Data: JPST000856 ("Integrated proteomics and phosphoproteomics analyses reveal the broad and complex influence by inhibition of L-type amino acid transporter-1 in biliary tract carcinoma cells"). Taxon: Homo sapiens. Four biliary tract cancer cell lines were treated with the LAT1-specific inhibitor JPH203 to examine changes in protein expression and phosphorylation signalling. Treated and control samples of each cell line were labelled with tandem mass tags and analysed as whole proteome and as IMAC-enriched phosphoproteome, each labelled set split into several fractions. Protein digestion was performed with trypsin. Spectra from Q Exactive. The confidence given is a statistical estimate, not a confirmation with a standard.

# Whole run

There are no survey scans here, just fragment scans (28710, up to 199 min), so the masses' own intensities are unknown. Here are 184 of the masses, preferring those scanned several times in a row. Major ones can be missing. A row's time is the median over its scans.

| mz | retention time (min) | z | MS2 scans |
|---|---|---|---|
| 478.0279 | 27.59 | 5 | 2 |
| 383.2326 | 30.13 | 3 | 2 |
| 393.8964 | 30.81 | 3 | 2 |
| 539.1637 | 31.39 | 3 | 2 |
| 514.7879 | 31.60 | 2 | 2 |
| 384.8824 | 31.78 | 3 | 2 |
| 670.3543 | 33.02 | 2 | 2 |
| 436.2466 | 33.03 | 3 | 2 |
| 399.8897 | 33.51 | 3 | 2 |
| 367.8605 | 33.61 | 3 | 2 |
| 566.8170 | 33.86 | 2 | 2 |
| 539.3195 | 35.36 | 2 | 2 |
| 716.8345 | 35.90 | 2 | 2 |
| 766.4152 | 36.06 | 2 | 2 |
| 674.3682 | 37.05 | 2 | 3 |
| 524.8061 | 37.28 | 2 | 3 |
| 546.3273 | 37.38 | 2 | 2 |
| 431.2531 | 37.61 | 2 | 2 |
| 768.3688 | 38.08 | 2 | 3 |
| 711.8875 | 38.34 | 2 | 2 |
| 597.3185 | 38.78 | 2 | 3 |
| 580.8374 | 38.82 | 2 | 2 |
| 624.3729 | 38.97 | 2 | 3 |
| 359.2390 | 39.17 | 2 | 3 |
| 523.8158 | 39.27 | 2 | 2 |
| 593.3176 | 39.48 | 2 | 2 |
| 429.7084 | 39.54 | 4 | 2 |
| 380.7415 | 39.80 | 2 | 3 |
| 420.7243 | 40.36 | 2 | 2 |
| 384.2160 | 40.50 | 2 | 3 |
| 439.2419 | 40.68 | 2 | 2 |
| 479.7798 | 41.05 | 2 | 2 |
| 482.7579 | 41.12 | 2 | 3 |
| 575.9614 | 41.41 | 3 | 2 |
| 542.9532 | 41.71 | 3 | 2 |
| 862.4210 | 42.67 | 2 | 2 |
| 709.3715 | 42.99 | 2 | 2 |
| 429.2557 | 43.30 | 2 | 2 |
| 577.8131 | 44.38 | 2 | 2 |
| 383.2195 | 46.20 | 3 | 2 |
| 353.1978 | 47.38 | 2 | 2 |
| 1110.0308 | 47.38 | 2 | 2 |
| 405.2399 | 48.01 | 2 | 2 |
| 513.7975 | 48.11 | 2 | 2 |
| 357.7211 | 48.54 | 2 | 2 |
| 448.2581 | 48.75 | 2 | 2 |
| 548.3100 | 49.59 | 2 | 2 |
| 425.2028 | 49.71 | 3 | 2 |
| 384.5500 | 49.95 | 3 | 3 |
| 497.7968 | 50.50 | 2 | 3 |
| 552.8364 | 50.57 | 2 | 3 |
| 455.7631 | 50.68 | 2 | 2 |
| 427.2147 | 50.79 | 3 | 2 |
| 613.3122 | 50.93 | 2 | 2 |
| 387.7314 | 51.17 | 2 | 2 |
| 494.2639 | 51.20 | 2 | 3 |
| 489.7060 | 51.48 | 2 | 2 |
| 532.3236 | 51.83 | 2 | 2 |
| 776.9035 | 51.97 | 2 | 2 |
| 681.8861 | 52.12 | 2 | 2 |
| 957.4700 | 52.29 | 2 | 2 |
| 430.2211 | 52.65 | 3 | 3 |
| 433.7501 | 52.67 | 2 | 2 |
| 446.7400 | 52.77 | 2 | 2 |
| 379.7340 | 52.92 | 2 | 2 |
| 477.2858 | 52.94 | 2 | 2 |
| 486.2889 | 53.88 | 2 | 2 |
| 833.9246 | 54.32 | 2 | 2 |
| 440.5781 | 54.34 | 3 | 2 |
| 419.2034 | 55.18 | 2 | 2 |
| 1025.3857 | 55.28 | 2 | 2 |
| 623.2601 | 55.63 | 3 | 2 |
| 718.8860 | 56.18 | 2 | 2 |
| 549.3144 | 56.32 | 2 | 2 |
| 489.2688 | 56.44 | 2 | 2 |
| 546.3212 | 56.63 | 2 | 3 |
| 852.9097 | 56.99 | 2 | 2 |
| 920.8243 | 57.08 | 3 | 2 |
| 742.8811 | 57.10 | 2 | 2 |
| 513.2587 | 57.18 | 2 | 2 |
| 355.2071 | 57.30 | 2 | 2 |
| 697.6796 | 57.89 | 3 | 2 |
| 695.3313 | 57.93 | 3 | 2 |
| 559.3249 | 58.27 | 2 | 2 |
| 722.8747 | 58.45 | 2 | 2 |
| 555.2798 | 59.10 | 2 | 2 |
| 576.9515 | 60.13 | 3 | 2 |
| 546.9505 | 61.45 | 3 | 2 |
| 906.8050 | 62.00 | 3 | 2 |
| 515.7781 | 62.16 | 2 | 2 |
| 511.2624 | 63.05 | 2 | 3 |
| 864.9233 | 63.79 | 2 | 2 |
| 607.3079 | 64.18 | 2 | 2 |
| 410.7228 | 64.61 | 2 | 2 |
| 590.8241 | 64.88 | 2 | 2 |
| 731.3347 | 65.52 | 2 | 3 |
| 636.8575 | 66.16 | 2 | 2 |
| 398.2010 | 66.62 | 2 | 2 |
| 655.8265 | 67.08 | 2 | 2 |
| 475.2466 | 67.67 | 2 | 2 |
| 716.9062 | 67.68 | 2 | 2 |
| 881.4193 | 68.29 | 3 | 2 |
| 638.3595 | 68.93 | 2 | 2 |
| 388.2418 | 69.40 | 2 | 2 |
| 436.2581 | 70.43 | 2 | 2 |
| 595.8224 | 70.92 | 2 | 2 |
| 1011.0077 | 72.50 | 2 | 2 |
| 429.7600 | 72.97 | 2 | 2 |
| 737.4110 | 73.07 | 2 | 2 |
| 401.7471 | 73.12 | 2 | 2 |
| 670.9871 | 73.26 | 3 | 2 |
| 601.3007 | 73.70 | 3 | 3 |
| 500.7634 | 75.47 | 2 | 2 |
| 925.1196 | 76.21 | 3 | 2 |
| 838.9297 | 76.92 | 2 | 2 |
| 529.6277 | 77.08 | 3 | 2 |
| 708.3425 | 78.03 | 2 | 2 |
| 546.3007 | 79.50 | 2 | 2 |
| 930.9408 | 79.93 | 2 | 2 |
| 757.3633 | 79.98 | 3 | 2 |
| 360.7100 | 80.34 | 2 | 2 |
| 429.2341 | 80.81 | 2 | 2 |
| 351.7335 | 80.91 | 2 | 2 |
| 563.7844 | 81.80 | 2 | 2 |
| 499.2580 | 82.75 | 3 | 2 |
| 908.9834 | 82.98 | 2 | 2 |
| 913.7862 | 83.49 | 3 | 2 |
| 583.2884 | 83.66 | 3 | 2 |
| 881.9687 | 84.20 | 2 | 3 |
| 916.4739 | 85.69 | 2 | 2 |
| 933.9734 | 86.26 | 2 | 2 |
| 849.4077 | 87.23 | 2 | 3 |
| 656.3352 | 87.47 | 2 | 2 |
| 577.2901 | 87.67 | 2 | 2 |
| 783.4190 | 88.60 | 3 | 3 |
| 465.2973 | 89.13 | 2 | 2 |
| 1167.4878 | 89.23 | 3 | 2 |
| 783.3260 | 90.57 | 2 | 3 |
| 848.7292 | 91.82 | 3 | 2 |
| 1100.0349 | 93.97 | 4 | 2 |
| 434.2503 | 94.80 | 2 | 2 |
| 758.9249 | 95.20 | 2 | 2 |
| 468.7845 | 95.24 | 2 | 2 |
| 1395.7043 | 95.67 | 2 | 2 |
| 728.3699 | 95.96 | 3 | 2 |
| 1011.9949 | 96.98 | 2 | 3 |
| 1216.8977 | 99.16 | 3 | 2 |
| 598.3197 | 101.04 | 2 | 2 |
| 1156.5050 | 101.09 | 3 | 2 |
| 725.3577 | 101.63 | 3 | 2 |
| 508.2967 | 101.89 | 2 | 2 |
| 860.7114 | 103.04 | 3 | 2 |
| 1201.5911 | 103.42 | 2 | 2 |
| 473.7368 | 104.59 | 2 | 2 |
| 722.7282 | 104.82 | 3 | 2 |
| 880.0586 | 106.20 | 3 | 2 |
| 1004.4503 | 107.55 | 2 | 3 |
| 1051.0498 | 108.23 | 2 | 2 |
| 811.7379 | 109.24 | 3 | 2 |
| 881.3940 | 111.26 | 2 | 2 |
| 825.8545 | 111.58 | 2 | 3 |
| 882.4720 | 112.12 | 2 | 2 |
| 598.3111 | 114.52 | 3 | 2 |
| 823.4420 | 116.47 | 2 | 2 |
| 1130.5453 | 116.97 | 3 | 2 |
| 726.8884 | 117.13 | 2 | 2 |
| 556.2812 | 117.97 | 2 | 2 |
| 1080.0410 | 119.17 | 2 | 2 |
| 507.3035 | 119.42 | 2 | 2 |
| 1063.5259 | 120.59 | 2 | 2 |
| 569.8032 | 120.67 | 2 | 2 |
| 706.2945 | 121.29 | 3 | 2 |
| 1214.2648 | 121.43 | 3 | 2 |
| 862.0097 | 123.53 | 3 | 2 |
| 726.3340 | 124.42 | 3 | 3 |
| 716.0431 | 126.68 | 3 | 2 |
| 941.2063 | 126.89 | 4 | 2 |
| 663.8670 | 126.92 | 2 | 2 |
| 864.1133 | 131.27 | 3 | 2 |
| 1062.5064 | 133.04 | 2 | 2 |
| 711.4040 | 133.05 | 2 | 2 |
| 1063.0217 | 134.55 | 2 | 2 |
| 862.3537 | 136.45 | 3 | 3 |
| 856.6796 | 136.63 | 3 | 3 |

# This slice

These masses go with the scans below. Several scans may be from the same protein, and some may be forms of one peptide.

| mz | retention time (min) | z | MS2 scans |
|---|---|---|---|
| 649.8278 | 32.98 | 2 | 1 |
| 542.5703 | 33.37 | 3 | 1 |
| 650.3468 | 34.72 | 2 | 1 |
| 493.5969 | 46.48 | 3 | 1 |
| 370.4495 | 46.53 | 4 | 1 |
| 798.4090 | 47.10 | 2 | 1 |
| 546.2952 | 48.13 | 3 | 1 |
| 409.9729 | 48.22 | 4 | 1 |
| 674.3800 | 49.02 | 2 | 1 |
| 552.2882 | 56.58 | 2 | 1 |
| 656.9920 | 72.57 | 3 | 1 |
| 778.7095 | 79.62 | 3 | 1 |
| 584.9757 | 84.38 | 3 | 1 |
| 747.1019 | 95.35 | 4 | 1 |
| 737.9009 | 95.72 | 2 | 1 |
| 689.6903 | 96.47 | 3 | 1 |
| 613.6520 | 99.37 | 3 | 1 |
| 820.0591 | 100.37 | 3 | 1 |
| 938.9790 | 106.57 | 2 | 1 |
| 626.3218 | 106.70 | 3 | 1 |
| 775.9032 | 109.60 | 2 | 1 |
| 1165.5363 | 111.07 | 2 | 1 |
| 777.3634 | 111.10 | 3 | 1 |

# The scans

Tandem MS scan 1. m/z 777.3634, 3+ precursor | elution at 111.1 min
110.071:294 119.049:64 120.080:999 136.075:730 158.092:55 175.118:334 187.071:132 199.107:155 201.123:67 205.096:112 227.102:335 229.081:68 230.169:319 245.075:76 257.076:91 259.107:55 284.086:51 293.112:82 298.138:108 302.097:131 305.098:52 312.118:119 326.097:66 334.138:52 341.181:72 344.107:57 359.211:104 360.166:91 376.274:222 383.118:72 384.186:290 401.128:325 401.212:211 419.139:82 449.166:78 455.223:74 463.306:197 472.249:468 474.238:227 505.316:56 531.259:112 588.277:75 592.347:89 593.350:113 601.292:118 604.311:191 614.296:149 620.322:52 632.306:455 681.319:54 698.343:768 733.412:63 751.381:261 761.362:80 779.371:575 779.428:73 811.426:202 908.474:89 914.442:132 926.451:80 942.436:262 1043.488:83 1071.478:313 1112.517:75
Candidates:
  (tmt)-EDGTFYEFGEDIPEAPER | 99%
Fragment assignments:
imm(F): 120.08
imm(Y): 136.08
y(1)-NH3: 158.09
y(1): 175.12
internal GE: 187.07
internal PE-CO: 199.11
internal FG: 205.10
internal PE: 227.10
intact tag: 230.17
internal ED: 245.08
internal GED-H2O: 284.09
internal YE: 293.11
internal PEA: 298.14
internal GED: 302.10
internal EFG: 334.14
b(1): 359.21
y(3)-NH3: 384.19
y(3): 401.21
internal FGED: 449.17
y(4)-NH3: 455.22
y(4): 472.25
b(2): 474.24
b(3): 531.26
y(5): 601.29
a(4): 604.31
b(4)-H2O: 614.30
b(4): 632.31
y(6)-NH3: 681.32
y(6): 698.34
a(5): 751.38
b(5)-H2O: 761.36
b(5): 779.37
y(7): 811.43
a(6): 914.44
y(8): 926.45
b(6): 942.44
a(7): 1043.49
b(7): 1071.48
y(10): 1112.52

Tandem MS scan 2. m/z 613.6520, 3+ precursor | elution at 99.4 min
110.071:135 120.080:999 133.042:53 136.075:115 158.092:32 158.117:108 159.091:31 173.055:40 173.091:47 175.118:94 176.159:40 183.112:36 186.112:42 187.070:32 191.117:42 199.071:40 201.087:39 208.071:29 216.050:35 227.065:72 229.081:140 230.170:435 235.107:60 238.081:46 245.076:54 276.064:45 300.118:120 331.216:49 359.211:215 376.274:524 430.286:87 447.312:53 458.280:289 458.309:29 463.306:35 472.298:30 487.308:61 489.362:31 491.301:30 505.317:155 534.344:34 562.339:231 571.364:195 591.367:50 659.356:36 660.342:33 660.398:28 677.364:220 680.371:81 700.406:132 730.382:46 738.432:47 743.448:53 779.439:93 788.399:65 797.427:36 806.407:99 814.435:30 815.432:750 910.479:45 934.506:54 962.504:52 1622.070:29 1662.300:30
Candidates:
  (tmt)-EVLEDFAEDGEK(tmt) | 99%
Fragment assignments:
imm(F): 120.08
internal DG: 173.06
internal AE-CO: 173.09
internal GE: 187.07
internal AE: 201.09
internal ED-H2O: 227.07
intact tag: 230.17
internal ED: 245.08
a(1): 331.22
b(1): 359.21
y(1): 376.27
a(2): 430.29
b(2): 458.28
y(2)-H2O: 487.31
y(2): 505.32
y(3): 562.34
b(3): 571.36
y(4)-H2O: 659.36
y(4)-NH3: 660.34
y(4): 677.36
b(4): 700.41
y(5)-H2O: 788.40
b(5)-H2O: 797.43
y(5): 806.41
b(5): 815.43
a(6): 934.51
b(6): 962.50

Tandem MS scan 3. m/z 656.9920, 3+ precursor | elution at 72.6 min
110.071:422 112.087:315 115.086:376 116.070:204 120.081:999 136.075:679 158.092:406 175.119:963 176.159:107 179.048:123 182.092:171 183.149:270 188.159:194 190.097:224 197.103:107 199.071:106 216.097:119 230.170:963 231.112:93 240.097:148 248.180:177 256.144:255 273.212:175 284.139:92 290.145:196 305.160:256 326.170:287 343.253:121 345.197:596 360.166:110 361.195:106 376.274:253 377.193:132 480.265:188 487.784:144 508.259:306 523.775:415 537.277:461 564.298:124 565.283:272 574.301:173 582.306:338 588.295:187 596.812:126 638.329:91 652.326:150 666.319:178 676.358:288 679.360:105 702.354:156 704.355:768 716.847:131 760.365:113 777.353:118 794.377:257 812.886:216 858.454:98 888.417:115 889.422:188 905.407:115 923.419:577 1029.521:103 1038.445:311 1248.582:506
Candidates:
  (tmt)-DYGRPLDEQESQFR | 99%
Fragment assignments:
imm(R-NH3): 112.09
imm(F): 120.08
imm(Y): 136.08
y(1)-NH3: 158.09
y(1): 175.12
internal SQ: 216.10
intact tag: 230.17
y(2)-NH3: 305.16
internal PLD: 326.17
b(1): 345.20
b(4)++: 361.20
internal YGR: 377.19
a(2): 480.27
b(2): 508.26
b(7)++: 523.78
y(4): 537.28
b(3): 565.28
b(8)++: 588.30
b(9)++: 652.33
y(5): 666.32
b(4)-NH3: 704.36
b(10)++: 716.85
b(11)++: 760.37
y(6)-NH3: 777.35
y(6): 794.38
y(13)++: 812.89
y(7)-H2O: 905.41
y(7): 923.42
b(7)-NH3: 1029.52
y(8): 1038.45
y(10): 1248.58

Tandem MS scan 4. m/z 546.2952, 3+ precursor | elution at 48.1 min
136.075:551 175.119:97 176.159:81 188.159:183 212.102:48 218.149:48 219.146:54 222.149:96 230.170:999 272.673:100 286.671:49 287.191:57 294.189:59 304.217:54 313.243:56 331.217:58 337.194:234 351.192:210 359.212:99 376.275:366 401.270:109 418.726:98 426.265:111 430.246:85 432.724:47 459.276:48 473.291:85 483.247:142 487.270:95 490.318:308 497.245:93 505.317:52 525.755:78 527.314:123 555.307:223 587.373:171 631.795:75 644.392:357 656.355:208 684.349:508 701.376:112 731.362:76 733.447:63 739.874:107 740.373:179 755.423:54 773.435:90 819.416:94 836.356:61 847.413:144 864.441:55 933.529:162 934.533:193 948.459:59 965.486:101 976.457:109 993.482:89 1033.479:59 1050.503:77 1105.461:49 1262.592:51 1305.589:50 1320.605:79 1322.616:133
Candidates:
  (tmt)-GREEYEGPNK(tmt) | 99%
Fragment assignments:
imm(Y): 136.08
internal PN: 212.10
b(2)++: 222.15
intact tag: 230.17
b(3)++: 286.67
b(1): 287.19
y(3)++: 294.19
b(4)++: 351.19
y(1): 376.28
b(2)-NH3: 426.27
b(5)++: 432.72
y(2)-NH3: 473.29
y(2): 490.32
b(6)++: 497.25
b(7)++: 525.76
b(3)-NH3: 555.31
y(3): 587.37
y(4): 644.39
b(4)-NH3: 684.35
b(4): 701.38
y(5)-H2O: 755.42
y(5): 773.44
b(5)-NH3: 847.41
b(5): 864.44
a(6): 965.49
b(6)-NH3: 976.46
b(6): 993.48
b(7)-NH3: 1033.48
b(7): 1050.50

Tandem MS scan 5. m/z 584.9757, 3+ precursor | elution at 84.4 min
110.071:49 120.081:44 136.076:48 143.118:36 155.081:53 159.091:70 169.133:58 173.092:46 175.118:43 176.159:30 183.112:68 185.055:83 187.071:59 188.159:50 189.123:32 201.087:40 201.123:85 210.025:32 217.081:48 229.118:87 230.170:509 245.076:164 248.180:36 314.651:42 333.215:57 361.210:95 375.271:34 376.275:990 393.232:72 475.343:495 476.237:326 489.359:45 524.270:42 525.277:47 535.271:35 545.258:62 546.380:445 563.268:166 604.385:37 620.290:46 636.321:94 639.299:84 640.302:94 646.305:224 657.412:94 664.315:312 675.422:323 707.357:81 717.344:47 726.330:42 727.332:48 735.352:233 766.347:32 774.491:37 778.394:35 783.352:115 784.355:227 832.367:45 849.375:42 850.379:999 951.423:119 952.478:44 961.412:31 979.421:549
Candidates:
  (tmt)-MDSTAN(deam)EVEAVK(tmt) | 99%
Fragment assignments:
internal TA-H2O: 155.08
internal TA: 173.09
internal AN(deam): 187.07
internal EA: 201.09
internal EV-CO: 201.12
internal N(deam)E-CO: 217.08
internal EV: 229.12
intact tag: 230.17
internal N(deam)E: 245.08
a(1): 333.22
b(1): 361.21
y(1): 376.28
y(2): 475.34
b(2): 476.24
a(3): 535.27
b(3)-H2O: 545.26
y(3): 546.38
b(3): 563.27
a(4): 636.32
b(4)-H2O: 646.31
y(4)-H2O: 657.41
b(4): 664.32
y(4): 675.42
a(5): 707.36
b(5)-H2O: 717.34
b(5): 735.35
y(5): 774.49
b(6)-H2O: 832.37
b(6): 850.38
a(7): 951.42
b(7)-H2O: 961.41
b(7): 979.42

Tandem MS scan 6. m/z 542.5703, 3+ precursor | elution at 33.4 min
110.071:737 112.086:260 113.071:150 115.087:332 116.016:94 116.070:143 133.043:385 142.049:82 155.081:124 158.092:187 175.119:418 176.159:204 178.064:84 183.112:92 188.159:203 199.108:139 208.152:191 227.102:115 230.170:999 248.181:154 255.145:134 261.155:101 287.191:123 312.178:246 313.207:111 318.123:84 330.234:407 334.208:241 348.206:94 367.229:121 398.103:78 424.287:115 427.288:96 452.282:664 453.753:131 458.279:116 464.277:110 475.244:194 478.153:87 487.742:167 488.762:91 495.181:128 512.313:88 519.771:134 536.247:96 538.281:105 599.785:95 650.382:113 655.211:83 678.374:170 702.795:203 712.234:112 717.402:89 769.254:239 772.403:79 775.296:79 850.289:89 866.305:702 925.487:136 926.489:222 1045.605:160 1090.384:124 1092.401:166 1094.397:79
Candidates:
  (tmt)-M(ox)RPEPGGC(cam)C(cam)C(cam)R with an M+1 precursor | 90%
Fragment assignments:
imm(R-NH3): 112.09
imm(C(cam)): 133.04
y(1)-NH3: 158.09
y(1): 175.12
intact tag: 230.17
y(2)-NH3: 318.12
y(3)-NH3: 478.15
y(3): 495.18
y(4): 655.21
y(5): 712.23
y(6): 769.25
y(7): 866.31
y(9): 1092.40

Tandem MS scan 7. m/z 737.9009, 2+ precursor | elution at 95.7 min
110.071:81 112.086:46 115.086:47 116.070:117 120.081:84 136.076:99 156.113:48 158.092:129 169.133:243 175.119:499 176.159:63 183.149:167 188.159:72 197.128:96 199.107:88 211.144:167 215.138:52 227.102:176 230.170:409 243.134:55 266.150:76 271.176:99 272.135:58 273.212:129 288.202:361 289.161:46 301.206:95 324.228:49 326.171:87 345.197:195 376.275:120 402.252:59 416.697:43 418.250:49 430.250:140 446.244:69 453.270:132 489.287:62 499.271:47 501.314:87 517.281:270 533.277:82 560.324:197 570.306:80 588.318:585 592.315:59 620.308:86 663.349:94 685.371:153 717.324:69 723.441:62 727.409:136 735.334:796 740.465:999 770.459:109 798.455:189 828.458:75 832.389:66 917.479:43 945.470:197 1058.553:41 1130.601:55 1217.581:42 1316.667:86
Candidates:
  (tmt)-DTSSDPLLELR | 99%
Fragment assignments:
imm(R-NH3): 112.09
y(1)-NH3: 158.09
y(1): 175.12
internal PL-CO: 183.15
internal PL: 211.14
internal LE-CO: 215.14
intact tag: 230.17
internal LE: 243.13
y(2)-NH3: 271.18
y(2): 288.20
internal PLL: 324.23
internal DPL: 326.17
b(1): 345.20
a(2): 418.25
b(2): 446.24
internal PLLE: 453.27
b(3): 533.28
a(4): 592.32
b(4): 620.31
b(5)-H2O: 717.32
y(6)-NH3: 723.44
b(5): 735.33
y(6): 740.47
b(6): 832.39
a(7): 917.48
b(7): 945.47
b(8): 1058.55
y(10): 1130.60

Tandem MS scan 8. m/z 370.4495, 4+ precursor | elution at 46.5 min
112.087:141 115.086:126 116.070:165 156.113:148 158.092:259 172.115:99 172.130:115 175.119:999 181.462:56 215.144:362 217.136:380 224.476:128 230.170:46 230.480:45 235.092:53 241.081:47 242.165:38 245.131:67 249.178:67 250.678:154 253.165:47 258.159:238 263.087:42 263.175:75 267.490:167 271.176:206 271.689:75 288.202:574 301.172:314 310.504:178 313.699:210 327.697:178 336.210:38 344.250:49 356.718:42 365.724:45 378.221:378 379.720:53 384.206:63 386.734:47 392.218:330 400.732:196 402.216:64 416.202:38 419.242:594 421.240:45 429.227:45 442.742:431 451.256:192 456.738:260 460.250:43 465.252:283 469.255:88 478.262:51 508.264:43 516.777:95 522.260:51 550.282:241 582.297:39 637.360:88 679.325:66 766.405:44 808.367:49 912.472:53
Candidates:
  (tmt)-RREEEMMIR | 99%
Fragment assignments:
imm(R-NH3): 112.09
y(1)-NH3: 158.09
y(1): 175.12
b(2)+++: 181.46
internal MI-CO: 217.14
b(3)+++: 224.48
intact tag: 230.17
internal MM-CO: 235.09
internal MI: 245.13
internal MM: 263.09
b(2)-NH3++: 263.18
b(4)+++: 267.49
y(2)-NH3: 271.18
b(2)++: 271.69
y(2): 288.20
b(5)+++: 310.50
b(3)-NH3++: 327.70
b(3)++: 336.21
b(4)-NH3++: 392.22
b(4)++: 400.73
y(3)-NH3: 402.22
y(3): 419.24
b(5)-NH3++: 456.74
b(5)++: 465.25
b(6)-NH3++: 522.26
y(4): 550.28
y(5): 679.33
y(6): 808.37
b(5)-NH3: 912.47

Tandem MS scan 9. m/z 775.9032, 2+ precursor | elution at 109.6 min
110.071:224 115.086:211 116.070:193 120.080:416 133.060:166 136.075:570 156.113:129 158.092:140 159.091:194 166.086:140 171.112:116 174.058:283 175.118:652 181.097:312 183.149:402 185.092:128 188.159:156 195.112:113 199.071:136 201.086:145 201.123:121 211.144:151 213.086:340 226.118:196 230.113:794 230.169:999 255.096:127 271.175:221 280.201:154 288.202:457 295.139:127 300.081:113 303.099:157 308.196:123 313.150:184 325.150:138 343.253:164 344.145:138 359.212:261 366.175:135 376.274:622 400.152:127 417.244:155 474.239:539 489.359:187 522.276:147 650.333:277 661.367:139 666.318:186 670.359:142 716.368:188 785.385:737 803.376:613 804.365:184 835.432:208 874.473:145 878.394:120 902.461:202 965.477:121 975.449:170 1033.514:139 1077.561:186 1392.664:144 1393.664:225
Candidates:
  (tmt)-EDIQ(deam)SVMTEIR | 98%
Fragment assignments:
y(1)-NH3: 158.09
y(1): 175.12
intact tag: 230.17
y(2)-NH3: 271.18
y(2): 288.20
b(1): 359.21
y(3): 417.24
b(2): 474.24
b(4): 716.37
b(5)-H2O: 785.39
y(7): 835.43
a(6): 874.47
b(6): 902.46
b(7): 1033.51
y(9): 1077.56

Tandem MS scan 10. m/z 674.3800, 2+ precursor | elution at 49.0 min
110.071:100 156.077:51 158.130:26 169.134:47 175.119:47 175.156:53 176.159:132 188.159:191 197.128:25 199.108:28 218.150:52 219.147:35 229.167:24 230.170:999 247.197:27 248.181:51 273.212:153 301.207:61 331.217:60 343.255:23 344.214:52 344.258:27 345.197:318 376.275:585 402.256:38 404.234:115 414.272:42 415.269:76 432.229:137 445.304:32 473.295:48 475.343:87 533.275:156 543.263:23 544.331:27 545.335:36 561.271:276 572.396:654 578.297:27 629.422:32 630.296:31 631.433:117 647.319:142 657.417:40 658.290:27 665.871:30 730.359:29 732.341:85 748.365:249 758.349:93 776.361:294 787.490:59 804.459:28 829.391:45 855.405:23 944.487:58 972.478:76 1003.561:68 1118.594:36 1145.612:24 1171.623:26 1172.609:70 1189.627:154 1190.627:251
Candidates:
  (tmt)-DSENTPVK(tmt) | 99%
Fragment assignments:
internal PV-CO: 169.13
internal PV: 197.13
internal TP: 199.11
intact tag: 230.17
b(1): 345.20
y(1): 376.28
a(2): 404.23
b(2): 432.23
y(2): 475.34
a(3): 533.28
b(3)-H2O: 543.26
b(3): 561.27
y(3): 572.40
b(4)-NH3: 658.29
precursor-NH3++: 665.87
a(5): 748.37
b(5)-H2O: 758.35
b(5): 776.36
y(5): 787.49
b(6)-H2O: 855.41
a(7): 944.49
b(7): 972.48
y(7): 1003.56

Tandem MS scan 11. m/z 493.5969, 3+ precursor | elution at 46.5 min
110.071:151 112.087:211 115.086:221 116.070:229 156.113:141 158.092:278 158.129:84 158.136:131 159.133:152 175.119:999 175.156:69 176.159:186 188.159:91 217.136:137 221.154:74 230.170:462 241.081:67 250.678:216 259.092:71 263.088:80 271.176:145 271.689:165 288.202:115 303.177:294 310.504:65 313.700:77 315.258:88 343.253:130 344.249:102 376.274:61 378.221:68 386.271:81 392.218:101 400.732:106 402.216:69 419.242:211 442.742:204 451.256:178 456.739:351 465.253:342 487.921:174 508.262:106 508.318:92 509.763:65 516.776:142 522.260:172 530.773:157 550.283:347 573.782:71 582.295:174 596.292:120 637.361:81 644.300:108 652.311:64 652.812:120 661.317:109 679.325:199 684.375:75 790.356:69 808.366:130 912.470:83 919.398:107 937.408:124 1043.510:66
Same neutral mass as scan 8, in a different charge state and at about the same time. Shared peaks include that scan's b(4)++, b(5)++, y(1), y(2), y(3), y(4), y(5) and y(6).
Candidates:
  (tmt)-RREEEMMIR | 99%
Fragment assignments:
imm(R-NH3): 112.09
y(1)-NH3: 158.09
y(1): 175.12
intact tag: 230.17
internal EE-H2O: 241.08
internal EE: 259.09
internal MM: 263.09
y(2)-NH3: 271.18
b(2)++: 271.69
y(2): 288.20
b(1): 386.27
b(4)-NH3++: 392.22
b(4)++: 400.73
y(3)-NH3: 402.22
y(3): 419.24
b(5)-NH3++: 456.74
b(5)++: 465.25
precursor-NH3+++: 487.92
b(6)-NH3++: 522.26
b(6)++: 530.77
y(4): 550.28
b(7)++: 596.29
y(5)-H2O: 661.32
y(5): 679.33
y(6)-H2O: 790.36
y(6): 808.37
b(5)-NH3: 912.47
y(7)-H2O: 919.40
y(7): 937.41
b(6)-NH3: 1043.51

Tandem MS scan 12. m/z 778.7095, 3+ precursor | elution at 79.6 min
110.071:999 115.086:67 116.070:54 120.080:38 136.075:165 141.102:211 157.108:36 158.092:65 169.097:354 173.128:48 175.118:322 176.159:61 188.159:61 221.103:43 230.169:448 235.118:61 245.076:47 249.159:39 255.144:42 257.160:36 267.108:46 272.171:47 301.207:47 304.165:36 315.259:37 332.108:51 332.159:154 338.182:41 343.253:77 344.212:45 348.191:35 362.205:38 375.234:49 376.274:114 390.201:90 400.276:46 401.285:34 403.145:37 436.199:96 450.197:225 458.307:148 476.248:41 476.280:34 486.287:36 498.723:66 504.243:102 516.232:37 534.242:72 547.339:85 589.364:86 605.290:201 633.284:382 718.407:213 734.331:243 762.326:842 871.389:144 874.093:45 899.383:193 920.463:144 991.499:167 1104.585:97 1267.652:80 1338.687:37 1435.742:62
Candidates:
  (tmt)-C(cam)NEEHPAYLASDEITTVR | 99%
Fragment assignments:
imm(H): 110.07
imm(Y): 136.08
internal PA-CO: 141.10
y(1)-H2O: 157.11
y(1)-NH3: 158.09
internal PA: 169.10
y(1): 175.12
intact tag: 230.17
internal HP: 235.12
internal DE: 245.08
y(2)-NH3: 257.16
internal EH: 267.11
internal SDE: 332.11
internal PAY: 332.16
internal AYL: 348.19
a(1): 362.21
y(3): 375.23
b(1): 390.20
internal ASDE: 403.15
b(5)++: 450.20
a(2): 476.25
y(4): 476.28
b(6)++: 498.72
b(2): 504.24
b(7)++: 534.24
y(5): 589.36
a(3): 605.29
b(3): 633.28
y(6): 718.41
a(4): 734.33
b(4): 762.33
a(5): 871.39
b(5): 899.38
y(8): 920.46
y(9): 991.50
y(10): 1104.59
y(11): 1267.65
y(12): 1338.69
y(13): 1435.74

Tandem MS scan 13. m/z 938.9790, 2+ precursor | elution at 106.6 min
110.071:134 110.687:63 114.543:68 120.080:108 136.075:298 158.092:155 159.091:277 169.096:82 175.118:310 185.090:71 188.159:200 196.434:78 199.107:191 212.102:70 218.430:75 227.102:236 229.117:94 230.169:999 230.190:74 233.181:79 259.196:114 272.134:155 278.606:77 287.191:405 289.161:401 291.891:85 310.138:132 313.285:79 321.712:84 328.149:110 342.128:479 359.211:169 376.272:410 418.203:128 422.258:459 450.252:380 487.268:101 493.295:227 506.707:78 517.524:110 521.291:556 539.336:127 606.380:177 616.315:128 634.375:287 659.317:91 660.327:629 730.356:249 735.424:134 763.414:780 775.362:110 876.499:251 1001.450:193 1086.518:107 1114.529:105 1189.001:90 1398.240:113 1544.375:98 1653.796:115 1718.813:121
Candidates:
  (tmt)-GYAIELPEDIEENR | 99%
Fragment assignments:
imm(Y): 136.08
y(1)-NH3: 158.09
y(1): 175.12
internal PE-CO: 199.11
internal PE: 227.10
internal DI: 229.12
intact tag: 230.17
a(1): 259.20
y(2)-NH3: 272.13
b(1): 287.19
y(2): 289.16
internal PED: 342.13
y(3): 418.20
a(2): 422.26
b(2): 450.25
a(3): 493.30
b(3): 521.29
a(4): 606.38
b(4): 634.38
y(5): 660.33
a(5): 735.42
b(5): 763.41
y(6): 775.36
b(6): 876.50
y(8): 1001.45
y(9): 1114.53

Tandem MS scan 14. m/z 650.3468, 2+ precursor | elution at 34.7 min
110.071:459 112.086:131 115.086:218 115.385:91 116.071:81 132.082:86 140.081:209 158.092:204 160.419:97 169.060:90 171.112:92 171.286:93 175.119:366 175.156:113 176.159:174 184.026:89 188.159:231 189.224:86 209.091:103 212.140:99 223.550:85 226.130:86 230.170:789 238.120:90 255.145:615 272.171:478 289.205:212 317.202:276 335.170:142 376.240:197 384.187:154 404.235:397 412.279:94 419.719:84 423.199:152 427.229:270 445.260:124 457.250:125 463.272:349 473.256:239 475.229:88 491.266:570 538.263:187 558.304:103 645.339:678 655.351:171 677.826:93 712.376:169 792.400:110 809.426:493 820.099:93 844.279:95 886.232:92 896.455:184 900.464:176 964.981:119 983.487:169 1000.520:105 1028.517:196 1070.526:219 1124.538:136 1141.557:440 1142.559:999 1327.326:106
Candidates:
  (tmt)-SSSPGPTGQPR | 99%
Fragment assignments:
imm(R-NH3): 112.09
y(1)-NH3: 158.09
y(1): 175.12
intact tag: 230.17
y(2)-NH3: 255.15
y(2): 272.17
a(1): 289.21
b(1): 317.20
a(2): 376.24
internal PTGQ: 384.19
b(2): 404.24
y(4): 457.25
a(3): 463.27
b(3)-H2O: 473.26
b(3): 491.27
internal PGPTGQ: 538.26
y(5): 558.30
b(5): 645.34
y(6): 655.35
y(7): 712.38
y(8)-NH3: 792.40
y(8): 809.43
y(9): 896.46
b(8): 900.46
y(10): 983.49
a(9): 1000.52
b(9): 1028.52

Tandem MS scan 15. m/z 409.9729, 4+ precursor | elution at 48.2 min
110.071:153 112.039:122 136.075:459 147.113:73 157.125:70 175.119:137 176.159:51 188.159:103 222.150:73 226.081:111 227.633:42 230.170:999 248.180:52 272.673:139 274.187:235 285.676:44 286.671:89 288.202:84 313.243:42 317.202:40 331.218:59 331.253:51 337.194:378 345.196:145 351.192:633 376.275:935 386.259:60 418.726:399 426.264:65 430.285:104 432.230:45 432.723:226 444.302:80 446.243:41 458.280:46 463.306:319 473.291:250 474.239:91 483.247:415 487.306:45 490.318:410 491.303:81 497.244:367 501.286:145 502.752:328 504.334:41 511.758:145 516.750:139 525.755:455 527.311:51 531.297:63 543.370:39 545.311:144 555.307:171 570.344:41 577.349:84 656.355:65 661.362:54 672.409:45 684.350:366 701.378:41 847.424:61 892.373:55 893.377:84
Same neutral mass as scan 4, at another charge and at about the same time. Recurring here: scan 4's b(3)++, b(4), b(4)++, b(5)++, b(6)++, b(7)++, y(1) and y(2).
Candidates:
  (tmt)-GREEYEGPNK(tmt) | 99%
Fragment assignments:
imm(Y): 136.08
b(2)++: 222.15
intact tag: 230.17
y(3)-NH3++: 285.68
b(3)++: 286.67
b(4)++: 351.19
y(1): 376.28
b(2)-NH3: 426.26
b(5)++: 432.72
y(2)-NH3: 473.29
y(2): 490.32
b(6)++: 497.24
b(7)-H2O++: 516.75
b(7)++: 525.76
b(3)-NH3: 555.31
y(3)-NH3: 570.34
b(4)-NH3: 684.35
b(4): 701.38

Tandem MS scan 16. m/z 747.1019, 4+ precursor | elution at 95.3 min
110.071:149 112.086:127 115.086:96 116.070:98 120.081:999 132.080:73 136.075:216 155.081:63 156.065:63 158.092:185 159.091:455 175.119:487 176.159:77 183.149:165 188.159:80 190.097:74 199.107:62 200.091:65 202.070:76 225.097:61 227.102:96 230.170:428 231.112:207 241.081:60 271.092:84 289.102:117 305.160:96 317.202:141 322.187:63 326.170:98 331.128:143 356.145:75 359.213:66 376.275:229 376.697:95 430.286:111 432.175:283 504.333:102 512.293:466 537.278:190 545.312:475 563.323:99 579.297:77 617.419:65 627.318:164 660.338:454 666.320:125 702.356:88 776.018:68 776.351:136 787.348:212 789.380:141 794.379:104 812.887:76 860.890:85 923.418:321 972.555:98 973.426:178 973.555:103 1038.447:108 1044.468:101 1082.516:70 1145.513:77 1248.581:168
Relative to scan 3, the neutral mass is about 1016.42 Da heavier. Recurring here: that scan's y(1), y(4), y(5), y(6), y(7), y(8), y(10) and y(13)++.
Candidates:
  (tmt)-SLDN(deam)EWDRDYGRPLDEQESQFR | 99%
Fragment assignments:
imm(R-NH3): 112.09
imm(F): 120.08
imm(Y): 136.08
y(1)-NH3: 158.09
imm(W): 159.09
y(1): 175.12
intact tag: 230.17
y(2)-NH3: 305.16
b(1): 317.20
y(2): 322.19
internal PLD: 326.17
b(2): 430.29
y(4): 537.28
b(3): 545.31
b(4): 660.34
y(5): 666.32
y(18)+++: 776.02
y(18)+++ M+1: 776.35
b(5): 789.38
y(6): 794.38
y(13)++: 812.89
b(12)-NH3++: 860.89
y(7): 923.42
y(8): 1038.45
y(10): 1248.58

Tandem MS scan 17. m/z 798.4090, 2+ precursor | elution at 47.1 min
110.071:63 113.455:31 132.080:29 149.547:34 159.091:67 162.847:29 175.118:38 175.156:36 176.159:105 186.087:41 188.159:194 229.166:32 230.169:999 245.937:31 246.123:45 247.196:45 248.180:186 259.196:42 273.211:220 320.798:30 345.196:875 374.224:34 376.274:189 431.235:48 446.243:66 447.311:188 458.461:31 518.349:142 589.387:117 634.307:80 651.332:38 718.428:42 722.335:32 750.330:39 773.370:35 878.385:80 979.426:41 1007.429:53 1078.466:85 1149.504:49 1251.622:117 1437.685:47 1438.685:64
Candidates:
  (tmt)-N(deam)TGSC(cam)QEAAAK(tmt) | 99%
Fragment assignments:
intact tag: 230.17
b(1): 345.20
y(1): 376.27
b(2): 446.24
y(2): 447.31
y(3): 518.35
y(4): 589.39
y(5): 718.43
a(5): 722.34
b(5): 750.33
b(6): 878.39
b(7): 1007.43
b(8): 1078.47
b(9): 1149.50
y(10): 1251.62

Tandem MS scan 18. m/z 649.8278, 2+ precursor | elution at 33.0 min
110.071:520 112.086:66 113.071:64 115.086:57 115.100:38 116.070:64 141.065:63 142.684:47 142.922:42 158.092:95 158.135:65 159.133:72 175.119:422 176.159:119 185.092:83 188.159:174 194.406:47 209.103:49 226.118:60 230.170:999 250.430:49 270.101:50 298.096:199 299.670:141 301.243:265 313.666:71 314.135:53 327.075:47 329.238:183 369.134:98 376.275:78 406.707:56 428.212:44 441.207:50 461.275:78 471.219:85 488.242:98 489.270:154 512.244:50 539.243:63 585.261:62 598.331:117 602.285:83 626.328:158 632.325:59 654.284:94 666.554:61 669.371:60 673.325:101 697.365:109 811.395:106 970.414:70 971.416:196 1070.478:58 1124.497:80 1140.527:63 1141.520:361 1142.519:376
Candidates:
  (tmt)-VC(cam)HANPSER | 99%
Fragment assignments:
imm(H): 110.07
imm(R-NH3): 112.09
y(1)-NH3: 158.09
y(1): 175.12
intact tag: 230.17
a(1): 301.24
internal PSE: 314.14
b(1): 329.24
internal C(cam)HA: 369.13
a(2): 461.28
y(4)-NH3: 471.22
y(4): 488.24
b(2): 489.27
y(5)-NH3: 585.26
a(3): 598.33
y(5): 602.29
b(3): 626.33
a(4): 669.37
y(6): 673.33
b(4): 697.37
y(8): 970.41

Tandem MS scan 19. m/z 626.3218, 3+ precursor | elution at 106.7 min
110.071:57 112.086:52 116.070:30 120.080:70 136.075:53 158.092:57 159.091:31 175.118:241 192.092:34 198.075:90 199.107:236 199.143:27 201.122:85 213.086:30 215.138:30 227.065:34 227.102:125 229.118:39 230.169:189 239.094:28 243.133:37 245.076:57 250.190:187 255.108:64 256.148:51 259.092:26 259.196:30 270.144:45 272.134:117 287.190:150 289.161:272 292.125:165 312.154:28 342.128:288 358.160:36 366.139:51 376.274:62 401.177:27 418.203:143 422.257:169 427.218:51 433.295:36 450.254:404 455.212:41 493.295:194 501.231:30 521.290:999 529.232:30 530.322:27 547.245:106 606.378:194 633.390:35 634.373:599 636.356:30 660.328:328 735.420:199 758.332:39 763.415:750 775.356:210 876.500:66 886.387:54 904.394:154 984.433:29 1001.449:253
Same neutral mass as scan 13, in a different charge state and at about the same time. Recurring here: scan 13's b(5), b(6), y(1), y(2), y(3), y(5), y(6) and y(8).
Candidates:
  (tmt)-GYAIELPEDIEENR | 99%
Fragment assignments:
imm(R-NH3): 112.09
imm(Y): 136.08
y(1)-NH3: 158.09
y(1): 175.12
internal PE-CO: 199.11
internal DI-CO: 201.12
internal IE-CO: 215.14
internal ED-H2O: 227.07
internal PE: 227.10
internal DI: 229.12
intact tag: 230.17
internal IE: 243.13
internal ED: 245.08
internal EE: 259.09
a(1): 259.20
y(2)-NH3: 272.13
b(1): 287.19
y(2): 289.16
internal PED: 342.13
internal EDI: 358.16
y(3)-NH3: 401.18
y(3): 418.20
a(2): 422.26
b(2): 450.25
internal LPED: 455.21
a(3): 493.30
y(8)++: 501.23
b(3): 521.29
y(4)-H2O: 529.23
y(4): 547.25
a(4): 606.38
b(4): 634.37
y(5): 660.33
a(5): 735.42
y(6)-NH3: 758.33
b(5): 763.42
y(6): 775.36
b(6): 876.50
y(7)-H2O: 886.39
y(7): 904.39
y(8): 1001.45

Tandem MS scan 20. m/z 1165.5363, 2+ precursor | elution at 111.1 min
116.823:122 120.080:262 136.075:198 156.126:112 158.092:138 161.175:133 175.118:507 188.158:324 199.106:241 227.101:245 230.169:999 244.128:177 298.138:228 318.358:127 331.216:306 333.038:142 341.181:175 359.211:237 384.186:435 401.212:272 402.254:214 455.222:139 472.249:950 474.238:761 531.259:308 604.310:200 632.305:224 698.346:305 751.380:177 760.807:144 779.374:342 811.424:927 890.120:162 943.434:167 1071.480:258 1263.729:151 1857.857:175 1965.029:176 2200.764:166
The same neutral mass as scan 1, in a different charge state and at about the same time. Recurring here: that scan's b(4), b(5), b(7), y(1), y(3), y(4), y(6) and y(7).
Candidates:
  (tmt)-EDGTFYEFGEDIPEAPER | 99%
Fragment assignments:
imm(F): 120.08
imm(Y): 136.08
y(1)-NH3: 158.09
y(1): 175.12
internal PE-CO: 199.11
internal PE: 227.10
intact tag: 230.17
internal PEA: 298.14
a(1): 331.22
b(1): 359.21
y(3)-NH3: 384.19
y(3): 401.21
y(4)-NH3: 455.22
y(4): 472.25
b(2): 474.24
b(3): 531.26
a(4): 604.31
b(4): 632.31
y(6): 698.35
a(5): 751.38
b(5): 779.37
y(7): 811.42
b(7): 1071.48

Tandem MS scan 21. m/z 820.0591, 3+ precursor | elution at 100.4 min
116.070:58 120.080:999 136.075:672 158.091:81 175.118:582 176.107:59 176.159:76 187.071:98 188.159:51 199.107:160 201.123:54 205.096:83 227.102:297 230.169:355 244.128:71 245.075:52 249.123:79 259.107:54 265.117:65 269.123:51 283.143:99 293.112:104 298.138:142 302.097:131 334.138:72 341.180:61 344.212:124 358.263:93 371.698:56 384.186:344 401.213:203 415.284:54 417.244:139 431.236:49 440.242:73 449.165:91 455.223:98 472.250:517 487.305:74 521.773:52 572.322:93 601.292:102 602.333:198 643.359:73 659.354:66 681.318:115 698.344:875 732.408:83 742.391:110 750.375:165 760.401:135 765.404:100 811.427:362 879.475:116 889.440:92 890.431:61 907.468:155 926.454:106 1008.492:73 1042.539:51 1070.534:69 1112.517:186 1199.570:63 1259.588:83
Against scan 1, the neutral mass is about 128.09 Da heavier. Recurring here: that scan's y(1), y(3), y(4), y(5), y(6), y(7), y(8) and y(10). Shifted by that mass: that scan's b(1) to 487.31 (b(2) here), b(2) to 602.33 (b(3) here), b(3) to 659.35 (b(4) here), b(4) to 760.40 (b(5) here), b(5) to 907.47 (b(6) here).
Candidates:
  (tmt)-KEDGTFYEFGEDIPEAPER | 75%
  K(tmt)EDGTFYEFGEDIPEAPER | 25%
Too few site-determining ions to place the modification firmly.
Fragment assignments under the best match:
imm(F): 120.08
imm(Y): 136.08
y(1)-NH3: 158.09
y(1): 175.12
internal GE: 187.07
internal PE-CO: 199.11
internal FG: 205.10
internal PE: 227.10
intact tag: 230.17
internal ED: 245.08
internal TF: 249.12
internal YE-CO: 265.12
internal YE: 293.11
internal PEA: 298.14
internal EDG: 302.10
internal EFG: 334.14
b(1): 358.26
b(5)-H2O++: 371.70
y(3)-NH3: 384.19
y(3): 401.21
internal FGED: 449.17
y(4)-NH3: 455.22
y(4): 472.25
b(2): 487.31
y(5): 601.29
b(3): 602.33
b(4): 659.35
y(6)-NH3: 681.32
y(6): 698.34
a(5): 732.41
b(5)-H2O: 742.39
b(5): 760.40
y(7): 811.43
a(6): 879.48
b(6): 907.47
y(8): 926.45
a(7): 1042.54
b(7): 1070.53
y(10): 1112.52
b(8): 1199.57
y(11): 1259.59

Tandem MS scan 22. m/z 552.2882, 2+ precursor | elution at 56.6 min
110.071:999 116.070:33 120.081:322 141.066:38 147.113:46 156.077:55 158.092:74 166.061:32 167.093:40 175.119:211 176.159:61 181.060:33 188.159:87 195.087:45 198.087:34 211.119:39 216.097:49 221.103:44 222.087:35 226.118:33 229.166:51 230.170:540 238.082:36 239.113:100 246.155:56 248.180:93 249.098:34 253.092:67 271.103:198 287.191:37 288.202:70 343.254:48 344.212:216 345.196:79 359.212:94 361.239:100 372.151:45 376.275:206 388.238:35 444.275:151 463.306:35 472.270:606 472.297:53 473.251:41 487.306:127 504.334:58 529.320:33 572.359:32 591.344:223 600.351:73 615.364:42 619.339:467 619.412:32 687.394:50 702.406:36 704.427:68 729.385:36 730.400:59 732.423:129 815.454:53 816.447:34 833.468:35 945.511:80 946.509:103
Candidates:
  (tmt)-NQFITHD | 90%
Fragment assignments:
imm(H): 110.07
imm(F): 120.08
internal TH-CO: 211.12
internal TH-H2O: 221.10
intact tag: 230.17
internal TH: 239.11
y(2)-H2O: 253.09
y(2): 271.10
b(1): 344.21
y(3): 372.15
a(2): 444.28
b(2): 472.27
a(3): 591.34
b(3): 619.34
a(4): 704.43
b(4): 732.42
b(5)-H2O: 815.45
b(5)-NH3: 816.45
b(5): 833.47

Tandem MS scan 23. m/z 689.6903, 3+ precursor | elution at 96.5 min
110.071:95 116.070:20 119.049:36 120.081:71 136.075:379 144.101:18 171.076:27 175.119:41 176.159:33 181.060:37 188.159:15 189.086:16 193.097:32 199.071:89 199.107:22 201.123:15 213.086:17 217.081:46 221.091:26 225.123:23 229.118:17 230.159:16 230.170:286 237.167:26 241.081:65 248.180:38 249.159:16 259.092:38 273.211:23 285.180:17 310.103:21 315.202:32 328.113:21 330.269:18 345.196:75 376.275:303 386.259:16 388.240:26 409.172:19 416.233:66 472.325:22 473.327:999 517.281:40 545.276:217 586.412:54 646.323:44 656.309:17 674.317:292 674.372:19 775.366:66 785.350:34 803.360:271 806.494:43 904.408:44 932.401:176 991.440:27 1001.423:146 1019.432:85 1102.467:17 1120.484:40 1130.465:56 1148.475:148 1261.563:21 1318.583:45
Candidates:
  (tmt)-DAEEEESELGYIPK(tmt) | 99%
Fragment assignments:
imm(Y): 136.08
internal ES-CO: 189.09
internal GY-CO: 193.10
internal ES-H2O: 199.07
internal ES: 217.08
internal GY: 221.09
intact tag: 230.17
y(2)++: 237.17
internal EE-H2O: 241.08
internal EE: 259.09
b(1): 345.20
y(1): 376.28
a(2): 388.24
b(2): 416.23
y(2): 473.33
a(3): 517.28
b(3): 545.28
y(3): 586.41
a(4): 646.32
b(4)-H2O: 656.31
b(4): 674.32
a(5): 775.37
b(5)-H2O: 785.35
b(5): 803.36
y(5): 806.49
a(6): 904.41
b(6): 932.40
a(7): 991.44
b(7)-H2O: 1001.42
b(7): 1019.43
a(8): 1120.48
b(8)-H2O: 1130.47
b(8): 1148.48
b(9): 1261.56
b(10): 1318.58

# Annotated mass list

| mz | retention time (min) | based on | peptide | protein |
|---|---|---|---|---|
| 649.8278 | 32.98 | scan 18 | (tmt)-VC(cam)HANPSER | COPB1 |
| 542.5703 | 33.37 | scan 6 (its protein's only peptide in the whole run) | (tmt)-M(ox)RPEPGGC(cam)C(cam)C(cam)R with an M+1 precursor | SPTLC2 (rests on one peptide) |
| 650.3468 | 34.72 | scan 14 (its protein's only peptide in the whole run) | (tmt)-SSSPGPTGQPR | SLC25A3 (rests on one peptide) |
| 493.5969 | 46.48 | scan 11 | (tmt)-RREEEMMIR | SFPQ |
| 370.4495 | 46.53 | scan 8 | (tmt)-RREEEMMIR | SFPQ |
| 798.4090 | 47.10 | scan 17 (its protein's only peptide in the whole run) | (tmt)-N(deam)TGSC(cam)QEAAAK(tmt) | SPTLC2 (rests on one peptide) |
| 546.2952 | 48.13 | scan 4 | (tmt)-GREEYEGPNK(tmt) | SFPQ |
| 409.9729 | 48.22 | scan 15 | (tmt)-GREEYEGPNK(tmt) | SFPQ |
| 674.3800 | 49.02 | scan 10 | (tmt)-DSENTPVK(tmt) | SMARCC1 |
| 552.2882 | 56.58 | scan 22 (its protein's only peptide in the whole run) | (tmt)-NQFITHD | LTBR (rests on one peptide) |
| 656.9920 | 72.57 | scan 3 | (tmt)-DYGRPLDEQESQFR | YLPM1 |
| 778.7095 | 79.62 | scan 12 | (tmt)-C(cam)NEEHPAYLASDEITTVR | OPA1 |
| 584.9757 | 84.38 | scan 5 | (tmt)-MDSTAN(deam)EVEAVK(tmt) | P4HB |
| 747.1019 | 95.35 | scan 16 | (tmt)-SLDN(deam)EWDRDYGRPLDEQESQFR | YLPM1 |
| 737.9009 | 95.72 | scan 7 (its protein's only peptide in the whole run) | (tmt)-DTSSDPLLELR | WDR74 (rests on one peptide) |
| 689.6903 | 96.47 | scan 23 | (tmt)-DAEEEESELGYIPK(tmt) | YLPM1 |
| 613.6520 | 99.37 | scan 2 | (tmt)-EVLEDFAEDGEK(tmt) | OPA1 |
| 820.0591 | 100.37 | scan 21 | (tmt)-KEDGTFYEFGEDIPEAPER (site uncertain) | NARS1 |
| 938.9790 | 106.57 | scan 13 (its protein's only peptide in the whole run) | (tmt)-GYAIELPEDIEENR | TDRKH (rests on one peptide) |
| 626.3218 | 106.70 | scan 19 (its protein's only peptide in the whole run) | (tmt)-GYAIELPEDIEENR | TDRKH (rests on one peptide) |
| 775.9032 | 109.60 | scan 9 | (tmt)-EDIQ(deam)SVMTEIR | COPB1 |
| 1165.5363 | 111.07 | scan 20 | (tmt)-EDGTFYEFGEDIPEAPER | NARS1 |
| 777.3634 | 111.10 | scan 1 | (tmt)-EDGTFYEFGEDIPEAPER | NARS1 |

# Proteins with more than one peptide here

- Scans 1, 20 and 21: 2 peptides of Asparagine--tRNA ligase, cytoplasmic (NARS1, O43776). These scans cover residues 407-425 of its 548 residues.
- Scans 2 and 12: 2 peptides of Dynamin-like GTPase OPA1, mitochondrial (OPA1, O60313). These scans cover residues 801-818 and 912-923 of its 960 residues.
- Scans 3, 16 and 23: 3 peptides of YLP motif-containing protein 1 (YLPM1, P49750). These scans cover residues 1303-1324 and 2029-2042 of its 2146 residues.
- Scans 4, 8, 11 and 15: 2 peptides of Splicing factor, proline- and glutamine-rich (SFPQ, P23246). These scans cover residues 573-581 and 694-703 of its 707 residues.
- Scans 6 and 17: 2 peptides of Serine palmitoyltransferase 2 (SPTLC2, O15270). These scans cover residues 1-11 and 184-194 of its 562 residues.
- Scans 9 and 18: 2 peptides of Coatomer subunit beta (COPB1, P53618). These scans cover residues 234-242 and 470-480 of its 953 residues.